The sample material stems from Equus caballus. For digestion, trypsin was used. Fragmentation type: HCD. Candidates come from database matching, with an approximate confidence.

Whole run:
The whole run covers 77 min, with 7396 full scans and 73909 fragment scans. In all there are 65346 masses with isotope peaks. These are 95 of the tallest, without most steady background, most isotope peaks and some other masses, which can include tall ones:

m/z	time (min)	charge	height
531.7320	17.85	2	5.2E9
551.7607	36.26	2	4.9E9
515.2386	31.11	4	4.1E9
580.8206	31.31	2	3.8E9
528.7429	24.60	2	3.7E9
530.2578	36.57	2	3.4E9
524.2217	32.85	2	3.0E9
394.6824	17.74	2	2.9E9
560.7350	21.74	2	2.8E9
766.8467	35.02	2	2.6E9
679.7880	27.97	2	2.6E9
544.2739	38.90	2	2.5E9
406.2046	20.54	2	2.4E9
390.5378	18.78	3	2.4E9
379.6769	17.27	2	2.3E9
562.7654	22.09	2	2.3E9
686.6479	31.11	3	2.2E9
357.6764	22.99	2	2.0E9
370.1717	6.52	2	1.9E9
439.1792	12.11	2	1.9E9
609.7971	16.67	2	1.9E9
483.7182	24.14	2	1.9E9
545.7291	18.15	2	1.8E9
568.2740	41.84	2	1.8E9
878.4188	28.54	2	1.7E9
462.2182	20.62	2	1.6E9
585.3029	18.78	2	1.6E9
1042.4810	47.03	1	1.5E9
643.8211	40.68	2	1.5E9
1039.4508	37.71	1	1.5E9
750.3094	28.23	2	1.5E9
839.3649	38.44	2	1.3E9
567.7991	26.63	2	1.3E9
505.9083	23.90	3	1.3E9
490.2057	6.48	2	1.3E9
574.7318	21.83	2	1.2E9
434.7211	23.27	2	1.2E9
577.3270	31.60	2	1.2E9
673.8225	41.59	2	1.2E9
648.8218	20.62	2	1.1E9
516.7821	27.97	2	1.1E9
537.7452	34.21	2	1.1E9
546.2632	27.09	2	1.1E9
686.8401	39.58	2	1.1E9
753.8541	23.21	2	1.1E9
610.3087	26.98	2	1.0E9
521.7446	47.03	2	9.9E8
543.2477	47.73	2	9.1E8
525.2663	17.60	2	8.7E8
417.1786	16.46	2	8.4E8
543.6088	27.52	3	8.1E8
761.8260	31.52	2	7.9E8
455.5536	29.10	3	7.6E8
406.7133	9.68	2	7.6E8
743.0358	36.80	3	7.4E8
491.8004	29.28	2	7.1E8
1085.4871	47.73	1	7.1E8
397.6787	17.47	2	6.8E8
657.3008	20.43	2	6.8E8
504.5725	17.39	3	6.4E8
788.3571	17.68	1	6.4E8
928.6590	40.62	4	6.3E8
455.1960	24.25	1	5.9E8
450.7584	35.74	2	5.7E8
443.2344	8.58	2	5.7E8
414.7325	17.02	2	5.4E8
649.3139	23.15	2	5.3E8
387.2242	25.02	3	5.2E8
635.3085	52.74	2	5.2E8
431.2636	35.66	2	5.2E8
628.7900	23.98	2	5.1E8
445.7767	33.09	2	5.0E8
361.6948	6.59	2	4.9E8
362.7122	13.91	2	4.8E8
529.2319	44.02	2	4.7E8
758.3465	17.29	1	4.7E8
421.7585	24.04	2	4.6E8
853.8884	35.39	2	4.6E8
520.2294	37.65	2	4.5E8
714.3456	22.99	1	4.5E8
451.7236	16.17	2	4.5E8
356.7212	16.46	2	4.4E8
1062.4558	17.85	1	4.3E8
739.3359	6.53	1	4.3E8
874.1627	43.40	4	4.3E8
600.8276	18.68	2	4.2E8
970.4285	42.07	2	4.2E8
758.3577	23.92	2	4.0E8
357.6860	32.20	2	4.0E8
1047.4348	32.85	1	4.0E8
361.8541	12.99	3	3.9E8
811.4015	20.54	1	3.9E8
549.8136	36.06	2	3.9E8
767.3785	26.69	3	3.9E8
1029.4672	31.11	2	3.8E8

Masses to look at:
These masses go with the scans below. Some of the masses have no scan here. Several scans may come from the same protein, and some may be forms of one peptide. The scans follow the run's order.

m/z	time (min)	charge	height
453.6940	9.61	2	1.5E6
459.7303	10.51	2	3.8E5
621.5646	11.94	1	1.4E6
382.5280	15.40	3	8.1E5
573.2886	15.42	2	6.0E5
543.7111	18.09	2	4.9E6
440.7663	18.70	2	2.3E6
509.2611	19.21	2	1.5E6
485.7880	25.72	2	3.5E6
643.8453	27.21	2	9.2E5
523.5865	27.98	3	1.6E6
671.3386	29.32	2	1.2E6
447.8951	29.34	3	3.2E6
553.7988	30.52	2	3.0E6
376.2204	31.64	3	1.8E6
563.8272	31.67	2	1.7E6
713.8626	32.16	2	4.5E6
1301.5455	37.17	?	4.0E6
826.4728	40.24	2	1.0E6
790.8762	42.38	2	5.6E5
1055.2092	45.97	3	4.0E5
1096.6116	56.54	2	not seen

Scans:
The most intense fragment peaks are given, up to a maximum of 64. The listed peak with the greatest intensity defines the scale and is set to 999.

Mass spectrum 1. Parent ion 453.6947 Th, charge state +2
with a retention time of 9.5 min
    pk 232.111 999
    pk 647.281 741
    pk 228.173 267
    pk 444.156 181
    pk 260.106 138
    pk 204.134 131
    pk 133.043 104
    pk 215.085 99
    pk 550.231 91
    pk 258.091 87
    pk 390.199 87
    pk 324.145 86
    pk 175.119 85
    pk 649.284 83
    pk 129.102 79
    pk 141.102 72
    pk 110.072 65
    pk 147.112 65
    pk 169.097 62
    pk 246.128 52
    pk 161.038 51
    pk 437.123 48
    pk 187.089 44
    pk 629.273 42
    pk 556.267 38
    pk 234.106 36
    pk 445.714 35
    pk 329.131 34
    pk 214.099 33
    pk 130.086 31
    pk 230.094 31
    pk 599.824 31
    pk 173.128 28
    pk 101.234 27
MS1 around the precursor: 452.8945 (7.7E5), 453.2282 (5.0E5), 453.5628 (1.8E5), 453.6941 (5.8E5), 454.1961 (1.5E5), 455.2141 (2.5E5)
Marked peaks:
- y1 +K, 147.112
- y3 +DQ, 390.199
- y4 +C(cam), 550.231
- b2 +C(cam)P, 258.091
- y1-H2O, 129.102
- y1-NH3, 130.086
- a1, 133.043
- a2, 230.094
Call: C(cam)PVC(cam)DQK (0.90)
Protein: E3 ubiquitin-protein ligase TRIM71 (TRIM71, F6T413)

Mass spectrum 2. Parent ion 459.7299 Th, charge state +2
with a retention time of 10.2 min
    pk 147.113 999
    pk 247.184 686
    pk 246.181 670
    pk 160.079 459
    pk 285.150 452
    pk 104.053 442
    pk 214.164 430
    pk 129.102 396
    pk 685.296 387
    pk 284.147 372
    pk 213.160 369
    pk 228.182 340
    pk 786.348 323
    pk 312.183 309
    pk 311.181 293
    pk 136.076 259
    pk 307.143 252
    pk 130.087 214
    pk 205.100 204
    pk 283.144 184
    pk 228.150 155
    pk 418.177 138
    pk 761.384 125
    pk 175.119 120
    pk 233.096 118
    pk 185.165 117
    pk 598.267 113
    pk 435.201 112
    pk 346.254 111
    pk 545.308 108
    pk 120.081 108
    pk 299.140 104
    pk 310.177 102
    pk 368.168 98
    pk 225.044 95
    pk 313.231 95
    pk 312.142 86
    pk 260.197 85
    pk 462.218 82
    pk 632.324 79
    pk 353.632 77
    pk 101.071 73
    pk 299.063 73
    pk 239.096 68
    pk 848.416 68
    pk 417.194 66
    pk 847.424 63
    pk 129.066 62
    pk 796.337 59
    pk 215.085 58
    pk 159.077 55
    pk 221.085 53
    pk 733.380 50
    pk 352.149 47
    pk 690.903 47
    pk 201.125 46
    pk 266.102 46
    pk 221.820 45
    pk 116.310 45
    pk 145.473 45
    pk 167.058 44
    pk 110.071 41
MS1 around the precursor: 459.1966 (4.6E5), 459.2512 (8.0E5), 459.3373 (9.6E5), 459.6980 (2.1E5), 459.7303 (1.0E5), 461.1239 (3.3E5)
Marked peaks:
- y1 +K, 147.113
- y4 +GEE, 462.218
- y6 +GL, 632.324
- y7 +T, 733.380
- y9 +GG, 847.424
- b2 +AG, 129.066
- y1-H2O, 129.102
- y1-NH3, 130.087
- a2, 101.071
Call: AGGTGLGEEK (0.90)
Protein: Acylamino-acid-releasing enzyme (APEH, A0A9L0T0T0)
Likely interfering peptide: MTSYQC(cam)K (2+), giving b2 233.096, y2 307.143, y3 435.201, y4 598.267, y5 685.296, y6 786.348

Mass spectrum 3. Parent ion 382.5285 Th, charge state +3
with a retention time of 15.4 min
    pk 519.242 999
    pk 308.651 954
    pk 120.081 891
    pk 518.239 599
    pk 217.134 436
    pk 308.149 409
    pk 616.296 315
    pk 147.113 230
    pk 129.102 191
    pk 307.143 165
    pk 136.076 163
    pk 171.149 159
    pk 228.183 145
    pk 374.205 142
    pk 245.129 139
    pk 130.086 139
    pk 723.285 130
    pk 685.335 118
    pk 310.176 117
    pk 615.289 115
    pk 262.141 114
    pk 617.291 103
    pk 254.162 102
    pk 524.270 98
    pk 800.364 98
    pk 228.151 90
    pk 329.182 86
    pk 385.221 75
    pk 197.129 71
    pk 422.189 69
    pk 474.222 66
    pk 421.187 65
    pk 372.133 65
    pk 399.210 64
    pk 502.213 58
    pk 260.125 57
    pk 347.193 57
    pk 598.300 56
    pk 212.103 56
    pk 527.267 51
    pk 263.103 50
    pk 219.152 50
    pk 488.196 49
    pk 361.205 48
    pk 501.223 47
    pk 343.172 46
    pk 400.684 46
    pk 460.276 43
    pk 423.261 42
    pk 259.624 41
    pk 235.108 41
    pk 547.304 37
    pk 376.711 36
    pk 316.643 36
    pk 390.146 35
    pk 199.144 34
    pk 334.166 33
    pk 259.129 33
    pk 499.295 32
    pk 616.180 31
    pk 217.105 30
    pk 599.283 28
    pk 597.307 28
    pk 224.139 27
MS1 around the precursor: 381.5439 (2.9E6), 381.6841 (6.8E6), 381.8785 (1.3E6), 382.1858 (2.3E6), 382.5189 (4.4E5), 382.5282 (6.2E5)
Marked peaks:
- y3 +HSR, 399.210
- y4 +Q, 527.267
- y5 +A, 598.300
- y6 +S, 685.335
- y6²⁺, 343.172
- y7 +D, 800.364
- y7²⁺, 400.684
- y8²⁺ +F, 474.222
- b2 +VV, 199.144
- y2-NH3, 245.129
- y6-H2O²⁺, 334.166
- a2, 171.149
- F immonium, 120.081
Call: VVFDSAQHSR (0.99)
Protein: Acylamino-acid-releasing enzyme (APEH, A0A9L0T0T0)
Likely interfering peptide: IRDPNSLEAK (3+), giving y1 147.113, y3 347.193, b3 385.221, y4 460.276, y5 547.304

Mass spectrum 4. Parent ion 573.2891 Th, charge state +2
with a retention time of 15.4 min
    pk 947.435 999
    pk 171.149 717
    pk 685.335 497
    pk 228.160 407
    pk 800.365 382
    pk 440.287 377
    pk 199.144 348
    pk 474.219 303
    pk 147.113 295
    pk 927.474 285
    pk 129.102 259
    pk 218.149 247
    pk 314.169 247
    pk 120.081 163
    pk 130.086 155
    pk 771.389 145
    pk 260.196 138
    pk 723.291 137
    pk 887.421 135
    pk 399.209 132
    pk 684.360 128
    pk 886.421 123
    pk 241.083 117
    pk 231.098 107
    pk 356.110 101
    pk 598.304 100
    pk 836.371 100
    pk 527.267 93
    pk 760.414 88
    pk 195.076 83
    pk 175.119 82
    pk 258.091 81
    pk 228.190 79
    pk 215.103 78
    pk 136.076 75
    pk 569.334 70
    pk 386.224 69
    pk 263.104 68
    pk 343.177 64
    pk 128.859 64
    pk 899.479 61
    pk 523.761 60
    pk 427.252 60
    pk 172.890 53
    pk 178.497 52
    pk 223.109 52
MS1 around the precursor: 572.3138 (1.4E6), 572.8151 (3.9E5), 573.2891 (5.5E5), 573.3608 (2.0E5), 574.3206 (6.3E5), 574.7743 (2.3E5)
Same neutral mass as scan 3, in a different charge state and at about the same time. Recurring here: scan 3's b2, y3, y4, y5, y6, y6²⁺, y7 and y8²⁺.
Marked peaks:
- y1 +R, 175.119
- y3 +HS, 399.209
- y4 +Q, 527.267
- y5 +A, 598.304
- y6 +S, 685.335
- y6²⁺, 343.177
- y7 +D, 800.365
- y8 +F, 947.435
- y8²⁺, 474.219
- y9²⁺ +V, 523.761
- b2 +VV, 199.144
- a2, 171.149
- int(FD), 263.104
- F immonium, 120.081
Call: VVFDSAQHSR (0.99)
Protein: Acylamino-acid-releasing enzyme (APEH, A0A9L0T0T0)

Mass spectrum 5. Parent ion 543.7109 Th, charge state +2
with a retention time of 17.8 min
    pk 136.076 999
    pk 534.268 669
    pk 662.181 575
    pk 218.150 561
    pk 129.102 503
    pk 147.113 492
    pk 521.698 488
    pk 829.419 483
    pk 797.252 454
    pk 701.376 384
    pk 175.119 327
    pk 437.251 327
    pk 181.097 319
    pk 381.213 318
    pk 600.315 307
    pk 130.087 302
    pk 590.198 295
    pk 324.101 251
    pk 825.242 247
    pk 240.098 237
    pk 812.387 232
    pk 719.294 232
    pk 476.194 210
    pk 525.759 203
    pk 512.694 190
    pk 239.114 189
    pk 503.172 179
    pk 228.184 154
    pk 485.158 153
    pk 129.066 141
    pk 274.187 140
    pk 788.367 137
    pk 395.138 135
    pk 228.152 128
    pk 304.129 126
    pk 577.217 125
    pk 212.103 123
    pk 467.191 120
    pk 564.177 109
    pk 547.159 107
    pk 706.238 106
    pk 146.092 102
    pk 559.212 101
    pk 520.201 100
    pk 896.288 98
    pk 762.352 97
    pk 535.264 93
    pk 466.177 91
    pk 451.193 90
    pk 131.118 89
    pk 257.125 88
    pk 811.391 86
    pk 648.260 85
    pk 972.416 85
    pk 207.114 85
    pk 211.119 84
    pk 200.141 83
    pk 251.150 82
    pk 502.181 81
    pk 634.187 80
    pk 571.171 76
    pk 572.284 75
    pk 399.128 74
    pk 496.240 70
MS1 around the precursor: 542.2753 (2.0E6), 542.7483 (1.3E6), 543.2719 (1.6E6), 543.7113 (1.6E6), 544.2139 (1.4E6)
Marked peaks: -
Call: no confident match

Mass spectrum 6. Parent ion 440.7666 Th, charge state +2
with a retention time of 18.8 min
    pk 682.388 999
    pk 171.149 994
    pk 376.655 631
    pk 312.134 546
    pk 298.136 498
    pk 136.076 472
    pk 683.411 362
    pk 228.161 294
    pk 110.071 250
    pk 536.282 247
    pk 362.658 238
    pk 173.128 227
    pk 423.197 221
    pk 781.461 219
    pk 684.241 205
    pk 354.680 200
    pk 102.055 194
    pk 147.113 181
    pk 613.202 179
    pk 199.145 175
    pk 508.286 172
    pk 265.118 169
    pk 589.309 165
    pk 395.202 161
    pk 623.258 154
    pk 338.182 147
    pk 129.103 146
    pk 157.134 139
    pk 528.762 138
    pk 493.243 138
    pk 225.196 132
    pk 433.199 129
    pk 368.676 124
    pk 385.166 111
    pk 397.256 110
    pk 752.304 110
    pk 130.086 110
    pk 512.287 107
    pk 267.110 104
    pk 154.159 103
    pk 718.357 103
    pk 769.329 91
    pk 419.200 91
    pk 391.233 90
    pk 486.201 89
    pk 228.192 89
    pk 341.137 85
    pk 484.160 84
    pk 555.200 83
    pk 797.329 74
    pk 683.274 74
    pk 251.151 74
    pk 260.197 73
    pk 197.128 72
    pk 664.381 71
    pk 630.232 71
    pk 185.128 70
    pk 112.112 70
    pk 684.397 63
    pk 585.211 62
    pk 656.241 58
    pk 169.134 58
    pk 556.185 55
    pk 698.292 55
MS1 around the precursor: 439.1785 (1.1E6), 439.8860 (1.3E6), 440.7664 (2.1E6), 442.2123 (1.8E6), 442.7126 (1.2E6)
Marked peaks:
- y1 +K, 147.113
- y2 +I, 260.197
- y3 +H, 397.256
- y4 +D, 512.287
- y6 +GI, 682.388
- y7 +V, 781.461
- y7²⁺, 391.233
- b2 +VV, 199.145
- y1-H2O, 129.103
- y1-NH3, 130.086
- y6-H2O, 664.381
- a2, 171.149
- int(GIDH), 423.197
- H immonium, 110.071
Call: VVGIDHIK (0.99)
Protein: Protein-L-isoaspartate(D-aspartate) O-methyltransferase (PCMT1, A0A3Q2I233)

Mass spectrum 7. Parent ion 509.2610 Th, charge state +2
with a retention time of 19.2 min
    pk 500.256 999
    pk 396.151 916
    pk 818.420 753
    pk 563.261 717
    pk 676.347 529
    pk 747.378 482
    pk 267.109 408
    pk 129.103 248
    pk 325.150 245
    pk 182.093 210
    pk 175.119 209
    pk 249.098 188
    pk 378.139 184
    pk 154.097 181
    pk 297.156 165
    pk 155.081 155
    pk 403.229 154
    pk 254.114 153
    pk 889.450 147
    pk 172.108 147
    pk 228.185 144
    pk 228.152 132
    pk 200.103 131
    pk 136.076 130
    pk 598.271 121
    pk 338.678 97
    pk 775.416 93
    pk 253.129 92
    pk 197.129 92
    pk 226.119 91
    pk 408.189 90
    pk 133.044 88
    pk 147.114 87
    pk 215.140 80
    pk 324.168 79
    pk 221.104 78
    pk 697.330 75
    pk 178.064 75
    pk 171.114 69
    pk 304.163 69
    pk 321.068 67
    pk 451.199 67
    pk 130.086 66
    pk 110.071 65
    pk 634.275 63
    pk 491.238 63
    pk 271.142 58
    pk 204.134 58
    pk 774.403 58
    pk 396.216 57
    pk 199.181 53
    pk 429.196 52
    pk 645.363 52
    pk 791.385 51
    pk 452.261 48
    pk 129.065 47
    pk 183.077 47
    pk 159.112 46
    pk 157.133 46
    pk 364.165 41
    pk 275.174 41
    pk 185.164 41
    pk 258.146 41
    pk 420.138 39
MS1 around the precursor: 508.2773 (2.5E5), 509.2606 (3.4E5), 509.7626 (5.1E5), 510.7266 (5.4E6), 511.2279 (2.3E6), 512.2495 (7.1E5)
Marked peaks:
- y1 +R, 175.119
- y2 +E, 304.163
- y3 +V, 403.229
- y4 +C(cam), 563.261
- y5 +L, 676.347
- y5²⁺, 338.678
- y6 +A, 747.378
- y7 +A, 818.420
- y8 +A, 889.450
- b2 +QA, 200.103
- b3 +A, 271.142
- b2-H2O, 182.093
- b2-NH3, 183.077
- b3-H2O, 253.129
- b3-NH3, 254.114
- b4-H2O, 324.168
- b4-NH3, 325.150
- b6-NH3, 598.271
- b7-NH3, 697.330
- a2, 172.108
- prec-H2O²⁺, 500.256
- C(cam) immonium, 133.044
Call: QAAALC(cam)VER (0.99)
Protein: Hormone-sensitive lipase (LIPE, A0A5F5PSX1)

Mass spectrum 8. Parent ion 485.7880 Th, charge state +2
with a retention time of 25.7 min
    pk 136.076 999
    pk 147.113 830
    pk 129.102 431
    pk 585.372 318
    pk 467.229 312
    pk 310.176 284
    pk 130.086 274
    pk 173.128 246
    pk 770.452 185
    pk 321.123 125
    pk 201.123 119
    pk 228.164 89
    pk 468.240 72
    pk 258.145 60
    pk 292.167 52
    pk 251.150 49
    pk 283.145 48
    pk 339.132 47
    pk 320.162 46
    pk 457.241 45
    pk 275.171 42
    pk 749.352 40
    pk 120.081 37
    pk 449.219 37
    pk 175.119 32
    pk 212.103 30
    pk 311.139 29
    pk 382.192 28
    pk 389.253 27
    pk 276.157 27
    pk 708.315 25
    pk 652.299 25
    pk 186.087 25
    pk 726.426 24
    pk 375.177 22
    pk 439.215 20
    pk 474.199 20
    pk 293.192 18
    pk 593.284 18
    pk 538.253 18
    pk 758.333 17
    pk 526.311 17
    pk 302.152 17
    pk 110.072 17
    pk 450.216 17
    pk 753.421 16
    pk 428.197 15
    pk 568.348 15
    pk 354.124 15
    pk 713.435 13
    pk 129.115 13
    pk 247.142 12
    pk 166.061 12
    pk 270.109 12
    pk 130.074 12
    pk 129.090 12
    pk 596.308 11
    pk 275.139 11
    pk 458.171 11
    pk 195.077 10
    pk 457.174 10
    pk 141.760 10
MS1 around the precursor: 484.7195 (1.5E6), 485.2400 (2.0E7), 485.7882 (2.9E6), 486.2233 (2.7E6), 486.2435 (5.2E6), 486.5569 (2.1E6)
Marked peaks:
- y1 +R, 175.119
- y3 +TL, 389.253
- y5 +PV, 585.372
- y5²⁺, 293.192
- y6 +Q, 713.435
- y7 +G, 770.452
- b2 +SL, 201.123
- b3 +G, 258.145
- y5-NH3, 568.348
- y7-NH3, 753.421
- a2, 173.128
- R immonium, 129.115
Call: SLGQPVTLR (0.95)
Protein: Hormone-sensitive lipase (LIPE, A0A5F5PSX1)

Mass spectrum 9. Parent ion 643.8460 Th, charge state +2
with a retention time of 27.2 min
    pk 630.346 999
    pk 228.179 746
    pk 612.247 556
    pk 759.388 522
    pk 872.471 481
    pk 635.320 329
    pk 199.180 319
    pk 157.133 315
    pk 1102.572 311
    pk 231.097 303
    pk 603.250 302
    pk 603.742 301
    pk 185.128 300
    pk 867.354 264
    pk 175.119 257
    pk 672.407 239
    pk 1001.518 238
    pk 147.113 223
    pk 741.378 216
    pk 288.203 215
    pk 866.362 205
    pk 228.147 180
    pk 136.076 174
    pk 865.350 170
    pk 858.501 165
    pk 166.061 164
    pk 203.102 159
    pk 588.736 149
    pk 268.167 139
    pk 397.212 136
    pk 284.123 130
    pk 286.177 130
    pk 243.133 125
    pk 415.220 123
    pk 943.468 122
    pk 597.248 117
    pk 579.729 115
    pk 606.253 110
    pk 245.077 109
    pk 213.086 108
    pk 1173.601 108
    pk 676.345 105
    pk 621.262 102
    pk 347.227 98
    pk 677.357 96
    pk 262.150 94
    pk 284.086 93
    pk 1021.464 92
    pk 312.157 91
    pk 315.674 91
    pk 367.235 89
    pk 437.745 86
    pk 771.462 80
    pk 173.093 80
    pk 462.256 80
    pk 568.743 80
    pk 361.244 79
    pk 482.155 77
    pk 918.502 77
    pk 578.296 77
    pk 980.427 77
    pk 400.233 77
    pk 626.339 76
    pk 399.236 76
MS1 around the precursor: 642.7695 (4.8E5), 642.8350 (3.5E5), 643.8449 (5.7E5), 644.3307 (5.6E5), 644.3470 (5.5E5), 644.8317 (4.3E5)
Marked peaks:
- y1 +K, 147.113
- y3 +TV, 347.227
- y4 +D, 462.256
- y6 +PA, 630.346
- y6²⁺, 315.674
- y7 +E, 759.388
- y8 +I, 872.471
- y9 +E, 1001.518
- y10 +T, 1102.572
- y11 +A, 1173.601
- b2 +LA, 185.128
- b3 +T, 286.177
- b4 +E, 415.220
- y7-H2O, 741.378
- y11-H2O²⁺, 578.296
- b3-H2O, 268.167
- b4-H2O, 397.212
- a2, 157.133
- int(PAD), 284.123
Call: LATEIEPADTVK (0.99)
Protein: Transmembrane protein 202 (LOC102148797, A0A9L0R8K0)

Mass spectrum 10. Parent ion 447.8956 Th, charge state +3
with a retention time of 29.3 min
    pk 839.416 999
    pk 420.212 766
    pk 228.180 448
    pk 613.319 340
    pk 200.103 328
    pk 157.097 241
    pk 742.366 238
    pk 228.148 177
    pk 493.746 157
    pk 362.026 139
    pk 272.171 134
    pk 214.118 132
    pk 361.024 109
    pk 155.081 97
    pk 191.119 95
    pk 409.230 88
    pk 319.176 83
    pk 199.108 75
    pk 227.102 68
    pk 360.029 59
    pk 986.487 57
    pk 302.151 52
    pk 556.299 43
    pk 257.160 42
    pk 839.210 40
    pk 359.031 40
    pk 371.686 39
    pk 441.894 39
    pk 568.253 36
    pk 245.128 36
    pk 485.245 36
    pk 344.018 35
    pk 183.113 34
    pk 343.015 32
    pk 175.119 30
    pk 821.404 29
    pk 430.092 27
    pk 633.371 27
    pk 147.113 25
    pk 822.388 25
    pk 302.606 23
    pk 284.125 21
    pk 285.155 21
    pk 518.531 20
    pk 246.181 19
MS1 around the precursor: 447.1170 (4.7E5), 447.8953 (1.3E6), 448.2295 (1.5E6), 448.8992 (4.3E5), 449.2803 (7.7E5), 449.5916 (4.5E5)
Marked peaks:
- y1 +R, 175.119
- y2 +P, 272.171
- y3 +H, 409.230
- y4 +F, 556.299
- y5 +G, 613.319
- y6 +E, 742.366
- y6²⁺, 371.686
- y7 +P, 839.416
- y7²⁺, 420.212
- y8 +F, 986.487
- y8²⁺, 493.746
- b2 +GV, 157.097
- b3 +G, 214.118
- b4 +A, 285.155
- y7-H2O, 821.404
- y7-NH3, 822.388
- b6-H2O, 485.245
- a4, 257.160
- prec-H2O³⁺, 441.894
- int(PE-CO), 199.108
- int(GAA), 200.103
- int(PE), 227.102
- int(FP), 245.128
- int(PEG), 284.125
- int(PEGFH), 568.253
Call: GVGAAFPEGFHPR (0.99)
Protein: Hormone-sensitive lipase (LIPE, A0A5F5PSX1)

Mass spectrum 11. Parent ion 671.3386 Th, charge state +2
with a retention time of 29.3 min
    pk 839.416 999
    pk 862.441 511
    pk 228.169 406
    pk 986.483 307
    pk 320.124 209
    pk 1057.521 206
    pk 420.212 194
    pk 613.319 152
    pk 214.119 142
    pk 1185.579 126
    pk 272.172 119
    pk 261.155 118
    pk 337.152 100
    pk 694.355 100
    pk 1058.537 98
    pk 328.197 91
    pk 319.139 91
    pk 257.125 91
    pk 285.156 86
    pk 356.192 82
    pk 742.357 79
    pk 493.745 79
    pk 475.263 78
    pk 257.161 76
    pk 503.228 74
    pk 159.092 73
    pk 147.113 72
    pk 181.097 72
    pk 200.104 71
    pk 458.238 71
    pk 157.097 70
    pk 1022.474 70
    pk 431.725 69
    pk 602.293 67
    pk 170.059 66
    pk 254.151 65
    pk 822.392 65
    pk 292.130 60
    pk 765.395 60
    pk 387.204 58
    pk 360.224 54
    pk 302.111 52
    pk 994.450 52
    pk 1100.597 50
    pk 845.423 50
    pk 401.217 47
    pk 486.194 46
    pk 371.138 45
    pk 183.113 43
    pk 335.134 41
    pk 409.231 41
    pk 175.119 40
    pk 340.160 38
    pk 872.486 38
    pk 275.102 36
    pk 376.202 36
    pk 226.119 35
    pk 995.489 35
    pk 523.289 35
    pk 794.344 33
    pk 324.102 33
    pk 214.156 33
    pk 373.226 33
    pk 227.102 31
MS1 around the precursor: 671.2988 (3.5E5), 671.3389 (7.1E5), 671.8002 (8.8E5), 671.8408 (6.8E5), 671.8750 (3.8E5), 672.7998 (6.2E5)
Same neutral mass as scan 10, at another charge and at about the same time. The peaks in common include scan 10's y2, y3, y5, y6, y7, y7²⁺, y8 and y8²⁺.
Marked peaks:
- y1 +R, 175.119
- y2 +P, 272.172
- y3 +H, 409.231
- y5 +GF, 613.319
- y6 +E, 742.357
- y7 +P, 839.416
- y7²⁺, 420.212
- y8 +F, 986.483
- y8²⁺, 493.745
- y9 +A, 1057.521
- y11 +GA, 1185.579
- b2 +GV, 157.097
- b3 +G, 214.119
- b4 +A, 285.156
- b5 +A, 356.192
- y7-NH3, 822.392
- a4, 257.161
- a5, 328.197
- int(GAA), 200.104
- int(PE), 227.102
- int(AAFP), 387.204
Call: GVGAAFPEGFHPR (0.99)
Protein: Hormone-sensitive lipase (LIPE, A0A5F5PSX1)

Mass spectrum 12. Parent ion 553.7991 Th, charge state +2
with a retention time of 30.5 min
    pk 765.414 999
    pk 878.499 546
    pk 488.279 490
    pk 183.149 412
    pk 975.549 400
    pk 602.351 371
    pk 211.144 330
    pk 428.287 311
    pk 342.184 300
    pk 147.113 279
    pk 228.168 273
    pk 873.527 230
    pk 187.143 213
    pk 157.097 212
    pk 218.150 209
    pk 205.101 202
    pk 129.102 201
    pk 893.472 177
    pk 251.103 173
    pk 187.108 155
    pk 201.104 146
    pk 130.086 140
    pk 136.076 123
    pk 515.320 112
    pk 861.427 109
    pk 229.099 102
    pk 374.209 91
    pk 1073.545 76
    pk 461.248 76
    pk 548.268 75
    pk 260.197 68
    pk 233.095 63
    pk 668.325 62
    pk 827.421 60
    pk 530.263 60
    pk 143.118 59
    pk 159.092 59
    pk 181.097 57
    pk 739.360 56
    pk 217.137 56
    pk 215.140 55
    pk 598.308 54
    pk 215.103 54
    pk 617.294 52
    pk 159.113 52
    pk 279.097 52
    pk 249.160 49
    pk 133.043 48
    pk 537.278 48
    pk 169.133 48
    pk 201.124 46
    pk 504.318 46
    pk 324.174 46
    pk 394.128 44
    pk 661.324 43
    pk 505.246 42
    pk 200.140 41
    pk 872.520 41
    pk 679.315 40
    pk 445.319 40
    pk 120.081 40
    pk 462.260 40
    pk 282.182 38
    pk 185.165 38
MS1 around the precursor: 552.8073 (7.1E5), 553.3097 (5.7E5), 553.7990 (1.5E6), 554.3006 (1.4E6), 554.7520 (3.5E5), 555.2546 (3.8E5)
Marked peaks:
- y1 +K, 147.113
- y2 +A, 218.150
- y4 +PI, 428.287
- y5 +S, 515.320
- y6 +S, 602.351
- y7 +Y, 765.414
- y8 +L, 878.499
- y9 +P, 975.549
- y9²⁺, 488.279
- b2 +MP, 229.099
- b3 +L, 342.184
- b4 +Y, 505.246
- b6 +SS, 679.315
- y1-H2O, 129.102
- y1-NH3, 130.086
- y2-H2O, 200.140
- y2-NH3, 201.124
- y5-H2O²⁺, 249.160
- y7-H2O²⁺, 374.209
- b3-H2O, 324.174
- a2, 201.104
- int(PL-CO), 183.149
- int(PL), 211.144
- int(YS), 251.103
- int(PIA), 282.182
- int(PLYSS), 548.268
- Y immonium, 136.076
Call: MPLYSSPIAK (0.99)
Protein: Hormone-sensitive lipase (LIPE, A0A5F5PSX1)

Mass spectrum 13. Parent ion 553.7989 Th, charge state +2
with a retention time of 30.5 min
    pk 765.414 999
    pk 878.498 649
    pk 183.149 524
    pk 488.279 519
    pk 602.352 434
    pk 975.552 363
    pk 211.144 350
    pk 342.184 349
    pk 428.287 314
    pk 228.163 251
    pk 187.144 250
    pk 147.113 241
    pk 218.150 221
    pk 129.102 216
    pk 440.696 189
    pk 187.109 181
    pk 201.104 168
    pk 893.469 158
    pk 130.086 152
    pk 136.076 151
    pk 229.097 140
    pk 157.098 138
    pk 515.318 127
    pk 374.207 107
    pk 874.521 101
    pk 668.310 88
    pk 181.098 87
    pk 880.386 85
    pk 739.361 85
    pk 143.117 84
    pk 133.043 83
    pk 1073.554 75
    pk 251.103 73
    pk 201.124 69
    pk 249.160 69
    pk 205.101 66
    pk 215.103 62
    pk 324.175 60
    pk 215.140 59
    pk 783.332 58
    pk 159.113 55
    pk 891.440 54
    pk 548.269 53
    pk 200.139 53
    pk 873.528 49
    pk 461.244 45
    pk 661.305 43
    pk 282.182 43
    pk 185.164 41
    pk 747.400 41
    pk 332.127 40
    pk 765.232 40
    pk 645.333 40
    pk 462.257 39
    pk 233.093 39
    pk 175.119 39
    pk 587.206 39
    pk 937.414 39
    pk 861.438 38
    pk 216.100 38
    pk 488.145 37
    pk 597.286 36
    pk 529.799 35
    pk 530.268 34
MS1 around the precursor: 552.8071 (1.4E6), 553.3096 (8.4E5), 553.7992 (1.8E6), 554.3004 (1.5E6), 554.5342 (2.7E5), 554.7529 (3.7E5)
Same precursor as scan 12 and at about the same time. The peaks in common include that scan's y2, y4, y5, y6, y7, y8, y9 and y9²⁺.
Marked peaks:
- y1 +K, 147.113
- y2 +A, 218.150
- y4 +PI, 428.287
- y5 +S, 515.318
- y6 +S, 602.352
- y7 +Y, 765.414
- y8 +L, 878.498
- y9 +P, 975.552
- y9²⁺, 488.279
- b2 +MP, 229.097
- b3 +L, 342.184
- y1-H2O, 129.102
- y1-NH3, 130.086
- y2-H2O, 200.139
- y2-NH3, 201.124
- y5-H2O²⁺, 249.160
- y7-H2O, 747.400
- y7-H2O²⁺, 374.207
- b3-H2O, 324.175
- b6-H2O, 661.305
- a2, 201.104
- int(PL-CO), 183.149
- int(PL), 211.144
- int(YS-H2O), 233.093
- int(YS), 251.103
- int(PIA), 282.182
- int(PLYSS), 548.269
- Y immonium, 136.076
Call: MPLYSSPIAK (0.99)
Protein: Hormone-sensitive lipase (LIPE, A0A5F5PSX1)

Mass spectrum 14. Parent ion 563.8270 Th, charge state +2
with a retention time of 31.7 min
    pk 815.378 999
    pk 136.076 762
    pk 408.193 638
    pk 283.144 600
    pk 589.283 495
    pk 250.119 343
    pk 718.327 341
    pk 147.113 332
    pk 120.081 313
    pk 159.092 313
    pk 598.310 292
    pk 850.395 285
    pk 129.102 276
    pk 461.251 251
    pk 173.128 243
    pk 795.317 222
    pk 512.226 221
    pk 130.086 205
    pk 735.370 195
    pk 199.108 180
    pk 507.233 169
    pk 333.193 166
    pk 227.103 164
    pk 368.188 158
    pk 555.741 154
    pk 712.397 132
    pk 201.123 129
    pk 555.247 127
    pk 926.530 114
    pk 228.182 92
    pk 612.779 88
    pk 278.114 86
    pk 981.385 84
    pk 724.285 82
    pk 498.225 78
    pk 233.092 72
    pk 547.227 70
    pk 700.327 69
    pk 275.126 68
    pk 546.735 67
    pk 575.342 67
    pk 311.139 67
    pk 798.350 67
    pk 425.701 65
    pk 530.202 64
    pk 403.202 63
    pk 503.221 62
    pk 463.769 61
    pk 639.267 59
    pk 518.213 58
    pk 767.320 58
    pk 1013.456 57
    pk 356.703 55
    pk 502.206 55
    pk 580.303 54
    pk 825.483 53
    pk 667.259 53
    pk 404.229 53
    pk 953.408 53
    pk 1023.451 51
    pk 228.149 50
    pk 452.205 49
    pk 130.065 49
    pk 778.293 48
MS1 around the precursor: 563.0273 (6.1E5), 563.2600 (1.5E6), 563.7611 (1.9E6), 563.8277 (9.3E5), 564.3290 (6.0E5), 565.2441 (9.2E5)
Marked peaks:
- y1 +K, 147.113
- y5, 575.342
- y6 +H, 712.397
- y6²⁺, 356.703
- y7 +L, 825.483
- y8 +T, 926.530
- y8²⁺, 463.769
- b2 +SL, 201.123
- y1-H2O, 129.102
- y1-NH3, 130.086
- a2, 173.128
Call: SLTLHDLSLK (0.90)
Protein: Hormone-sensitive lipase (LIPE, A0A5F5PSX1)
Likely interfering peptide: YFPEWNNR (2+), giving b2 311.139, y3 403.202, b3 408.193, y4 589.283, y5 718.327, y6 815.378

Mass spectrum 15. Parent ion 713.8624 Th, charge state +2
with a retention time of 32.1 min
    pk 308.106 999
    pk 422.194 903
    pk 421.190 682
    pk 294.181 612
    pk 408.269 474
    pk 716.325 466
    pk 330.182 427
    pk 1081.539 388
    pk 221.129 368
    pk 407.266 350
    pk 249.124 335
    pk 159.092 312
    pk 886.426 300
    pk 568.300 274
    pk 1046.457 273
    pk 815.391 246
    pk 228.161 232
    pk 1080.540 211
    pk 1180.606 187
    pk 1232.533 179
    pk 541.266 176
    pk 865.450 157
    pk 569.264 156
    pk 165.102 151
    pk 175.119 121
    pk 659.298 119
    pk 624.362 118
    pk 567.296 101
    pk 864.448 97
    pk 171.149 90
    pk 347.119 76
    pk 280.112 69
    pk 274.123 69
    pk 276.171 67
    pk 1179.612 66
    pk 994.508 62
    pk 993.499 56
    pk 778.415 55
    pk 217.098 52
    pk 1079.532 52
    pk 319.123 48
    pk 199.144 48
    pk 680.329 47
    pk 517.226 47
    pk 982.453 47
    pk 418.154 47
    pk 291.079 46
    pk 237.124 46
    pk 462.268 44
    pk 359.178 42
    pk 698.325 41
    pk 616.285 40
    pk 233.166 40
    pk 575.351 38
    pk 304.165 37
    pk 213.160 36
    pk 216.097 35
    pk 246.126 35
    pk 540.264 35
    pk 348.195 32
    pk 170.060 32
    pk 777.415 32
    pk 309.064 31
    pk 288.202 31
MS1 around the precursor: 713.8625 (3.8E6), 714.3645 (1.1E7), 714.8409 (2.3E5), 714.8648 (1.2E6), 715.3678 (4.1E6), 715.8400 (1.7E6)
Marked peaks:
- y1 +R, 175.119
- y2 +L, 288.202
- y4 +SS, 462.268
- y5 +L, 575.351
- y7 +SD, 777.415
- y8 +S, 864.448
- y10 +SQ, 1079.532
- y10²⁺, 540.264
- b2 +TF, 249.124
- b3 +V, 348.195
- b3-H2O, 330.182
- a2, 221.129
Call: TFVSQSSDLSSLR (0.90)
Protein: Sperm acrosome associated 9 (SPACA9, F6V308)

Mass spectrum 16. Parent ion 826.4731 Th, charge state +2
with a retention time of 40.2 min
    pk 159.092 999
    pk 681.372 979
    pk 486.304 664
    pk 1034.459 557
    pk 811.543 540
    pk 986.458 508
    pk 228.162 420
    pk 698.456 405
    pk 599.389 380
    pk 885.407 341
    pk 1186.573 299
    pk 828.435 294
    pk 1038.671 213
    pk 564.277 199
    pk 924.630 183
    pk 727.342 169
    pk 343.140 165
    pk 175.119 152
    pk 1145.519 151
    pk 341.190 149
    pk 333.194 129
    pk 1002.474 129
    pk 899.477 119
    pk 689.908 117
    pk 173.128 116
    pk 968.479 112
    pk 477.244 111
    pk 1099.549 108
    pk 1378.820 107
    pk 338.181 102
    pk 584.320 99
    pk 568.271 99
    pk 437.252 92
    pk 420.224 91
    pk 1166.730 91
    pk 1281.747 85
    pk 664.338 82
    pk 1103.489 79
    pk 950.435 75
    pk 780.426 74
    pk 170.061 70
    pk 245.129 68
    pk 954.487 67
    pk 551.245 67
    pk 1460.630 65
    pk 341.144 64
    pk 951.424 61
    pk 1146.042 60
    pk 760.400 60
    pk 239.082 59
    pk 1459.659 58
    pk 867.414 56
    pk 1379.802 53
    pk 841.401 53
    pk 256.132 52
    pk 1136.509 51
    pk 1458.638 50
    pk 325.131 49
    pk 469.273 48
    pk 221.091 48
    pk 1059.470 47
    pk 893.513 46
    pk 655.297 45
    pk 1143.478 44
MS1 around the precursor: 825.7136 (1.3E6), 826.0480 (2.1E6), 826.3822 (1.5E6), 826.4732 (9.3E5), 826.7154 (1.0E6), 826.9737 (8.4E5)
Marked peaks:
- y1 +R, 175.119
- y4 +PIT, 486.304
- y5 +I, 599.389
- y6 +V, 698.456
- y7 +L, 811.543
- y8 +L, 924.630
- y9 +N, 1038.671
- y10 +Q, 1166.730
- y11 +D, 1281.747
- y12 +P, 1378.820
- y12²⁺, 689.908
- b8, 841.401
- b9 +L, 954.487
- y4-NH3, 469.273
- b3-H2O, 256.132
- int(PDQ), 341.144
- int(PDQNL), 568.271
Call: VSSPDQNLLVIPITR (0.99)
Protein: Transmembrane protein 202 (LOC102148797, A0A9L0R8K0)

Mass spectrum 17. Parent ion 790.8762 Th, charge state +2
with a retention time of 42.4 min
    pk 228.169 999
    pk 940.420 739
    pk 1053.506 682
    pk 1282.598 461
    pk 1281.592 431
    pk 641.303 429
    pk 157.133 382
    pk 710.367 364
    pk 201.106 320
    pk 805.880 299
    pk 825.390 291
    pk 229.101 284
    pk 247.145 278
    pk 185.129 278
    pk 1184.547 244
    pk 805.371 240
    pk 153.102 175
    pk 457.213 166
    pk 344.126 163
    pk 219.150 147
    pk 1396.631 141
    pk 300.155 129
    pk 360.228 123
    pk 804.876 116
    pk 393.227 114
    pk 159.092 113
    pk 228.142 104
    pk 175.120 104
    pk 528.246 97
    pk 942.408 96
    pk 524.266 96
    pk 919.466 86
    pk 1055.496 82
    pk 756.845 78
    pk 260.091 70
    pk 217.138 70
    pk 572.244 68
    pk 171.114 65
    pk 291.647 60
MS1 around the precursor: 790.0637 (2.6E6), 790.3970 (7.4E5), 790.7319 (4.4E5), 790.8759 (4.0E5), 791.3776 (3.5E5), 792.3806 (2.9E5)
Marked peaks:
- y1 +R, 175.120
- y3 +FA, 393.227
- y4 +M, 524.266
- y6 +SV, 710.367
- y7 +D, 825.390
- y8 +D, 940.420
- y9 +L, 1053.506
- y10 +M, 1184.547
- y11 +P, 1281.592
- y11²⁺, 641.303
- y12 +D, 1396.631
- b2 +AL, 185.129
- b3 +D, 300.155
- b5 +PM, 528.246
- a2, 157.133
- int(PM-CO), 201.106
- int(PM), 229.101
- int(DPM), 344.126
- int(LDPM), 457.213
- y11 isotope, 1282.598
Call: ALDPMLDDSVMFAR (0.99)
Protein: Hormone-sensitive lipase (LIPE, A0A5F5PSX1)

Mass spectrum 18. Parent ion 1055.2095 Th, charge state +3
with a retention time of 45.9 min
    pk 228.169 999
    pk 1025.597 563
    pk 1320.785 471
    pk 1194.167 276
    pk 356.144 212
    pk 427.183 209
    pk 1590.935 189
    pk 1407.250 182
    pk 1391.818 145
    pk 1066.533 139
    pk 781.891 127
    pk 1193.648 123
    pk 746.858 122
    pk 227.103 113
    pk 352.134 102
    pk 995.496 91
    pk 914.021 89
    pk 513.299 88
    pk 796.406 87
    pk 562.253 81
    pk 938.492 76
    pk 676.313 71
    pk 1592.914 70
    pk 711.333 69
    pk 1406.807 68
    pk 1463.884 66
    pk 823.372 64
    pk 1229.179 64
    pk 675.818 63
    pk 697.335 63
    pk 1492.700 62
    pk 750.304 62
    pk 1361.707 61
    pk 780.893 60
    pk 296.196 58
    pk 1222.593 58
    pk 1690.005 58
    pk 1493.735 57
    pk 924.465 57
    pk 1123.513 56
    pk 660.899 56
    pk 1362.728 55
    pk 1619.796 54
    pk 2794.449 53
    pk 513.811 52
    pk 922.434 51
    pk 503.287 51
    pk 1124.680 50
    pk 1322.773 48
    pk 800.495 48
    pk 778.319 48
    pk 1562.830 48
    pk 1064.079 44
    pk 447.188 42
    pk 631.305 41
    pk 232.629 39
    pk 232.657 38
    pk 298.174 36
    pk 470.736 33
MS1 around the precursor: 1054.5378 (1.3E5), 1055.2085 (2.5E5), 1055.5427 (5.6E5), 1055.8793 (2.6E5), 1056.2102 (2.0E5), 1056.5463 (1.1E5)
Marked peaks:
- y4, 503.287
- y7 +ALL, 800.495
- y9 +PQ, 1025.597
- y9²⁺, 513.299
- y10 +V, 1124.680
- y12 +PV, 1320.785
- y12²⁺, 660.899
- y13 +A, 1391.818
- y16 +GAA, 1590.935
- y17 +V, 1690.005
- y18²⁺ +H, 914.021
- y23²⁺, 1193.648
- y24²⁺ +A, 1229.179
- b3 +MGY, 352.134
- b7, 778.319
- b18²⁺, 922.434
- y27-H2O, 2794.449
- int(PVV), 296.196
- int(PEE), 356.144
- int(PEEA), 427.183
- int(GYPE), 447.188
- int(PYDAIH), 697.335
Call: MGYPEEAPYDAIHVGAAAPVVPQALLDQLK (0.90)
Protein: Protein-L-isoaspartate(D-aspartate) O-methyltransferase (PCMT1, A0A3Q2I233)

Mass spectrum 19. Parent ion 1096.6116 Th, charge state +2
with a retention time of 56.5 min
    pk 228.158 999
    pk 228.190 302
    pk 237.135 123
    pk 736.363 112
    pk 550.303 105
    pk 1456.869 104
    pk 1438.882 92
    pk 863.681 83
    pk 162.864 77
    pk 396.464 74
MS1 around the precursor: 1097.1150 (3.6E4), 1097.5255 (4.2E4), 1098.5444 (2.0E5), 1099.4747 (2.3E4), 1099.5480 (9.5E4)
Marked peaks:
- y14, 1456.869
- b2 +VH, 237.135
- b5 +AEL, 550.303
- b7 +AD, 736.363
Call: VHAELADVLTEAVVDSVLAIK (0.60)
Protein: Chaperonin containing TCP1 subunit 6A (CCT6A, A0A5F5Q136), if the peptide is right

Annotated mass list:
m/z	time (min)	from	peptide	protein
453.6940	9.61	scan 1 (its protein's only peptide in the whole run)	C(cam)PVC(cam)DQK	TRIM71 (rests on one peptide)
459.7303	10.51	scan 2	AGGTGLGEEK	APEH
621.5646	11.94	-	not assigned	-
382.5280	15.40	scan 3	VVFDSAQHSR	APEH
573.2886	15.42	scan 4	VVFDSAQHSR	APEH
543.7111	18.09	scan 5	not assigned	-
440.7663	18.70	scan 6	VVGIDHIK	PCMT1
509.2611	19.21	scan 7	QAAALC(cam)VER	LIPE
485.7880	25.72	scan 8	SLGQPVTLR	LIPE
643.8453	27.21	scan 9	LATEIEPADTVK	Transmembrane protein 202 (A0A9L0R8K0)
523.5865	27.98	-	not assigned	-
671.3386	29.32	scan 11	GVGAAFPEGFHPR	LIPE
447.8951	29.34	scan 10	GVGAAFPEGFHPR	LIPE
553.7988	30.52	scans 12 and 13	MPLYSSPIAK	LIPE
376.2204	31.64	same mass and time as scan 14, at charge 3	SLTLHDLSLK	LIPE
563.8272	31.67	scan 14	SLTLHDLSLK	LIPE
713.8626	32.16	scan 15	TFVSQSSDLSSLR	SPACA9
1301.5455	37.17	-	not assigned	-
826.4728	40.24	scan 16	VSSPDQNLLVIPITR	Transmembrane protein 202 (A0A9L0R8K0)
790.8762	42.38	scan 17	ALDPMLDDSVMFAR	LIPE
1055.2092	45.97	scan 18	MGYPEEAPYDAIHVGAAAPVVPQALLDQLK	PCMT1
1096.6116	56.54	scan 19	VHAELADVLTEAVVDSVLAIK (uncertain)	CCT6A, if the peptide is right

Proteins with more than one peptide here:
- Scans 2, 3 and 4: 2 peptides of Acylamino-acid-releasing enzyme (APEH, A0A9L0T0T0). These scans cover residues 134-143 and 401-410 of its 757 residues.
- Scans 6 and 18: 2 peptides of Protein-L-isoaspartate(D-aspartate) O-methyltransferase (PCMT1, A0A3Q2I233). These scans cover residues 166-173 and 205-234 of its 341 residues.
- Scans 7, 8, 10, 11, 12, 13, 14 and 17: 6 peptides of Hormone-sensitive lipase (LIPE, A0A5F5PSX1). These scans cover residues 892-901, 954-966, 975-984, 1010-1023, 1027-1035 and 1056-1064 of its 1081 residues.
- Scans 9 and 16: 2 peptides of Transmembrane protein 202 (LOC102148797, A0A9L0R8K0). These scans cover residues 226-240 and 338-349 of its 399 residues.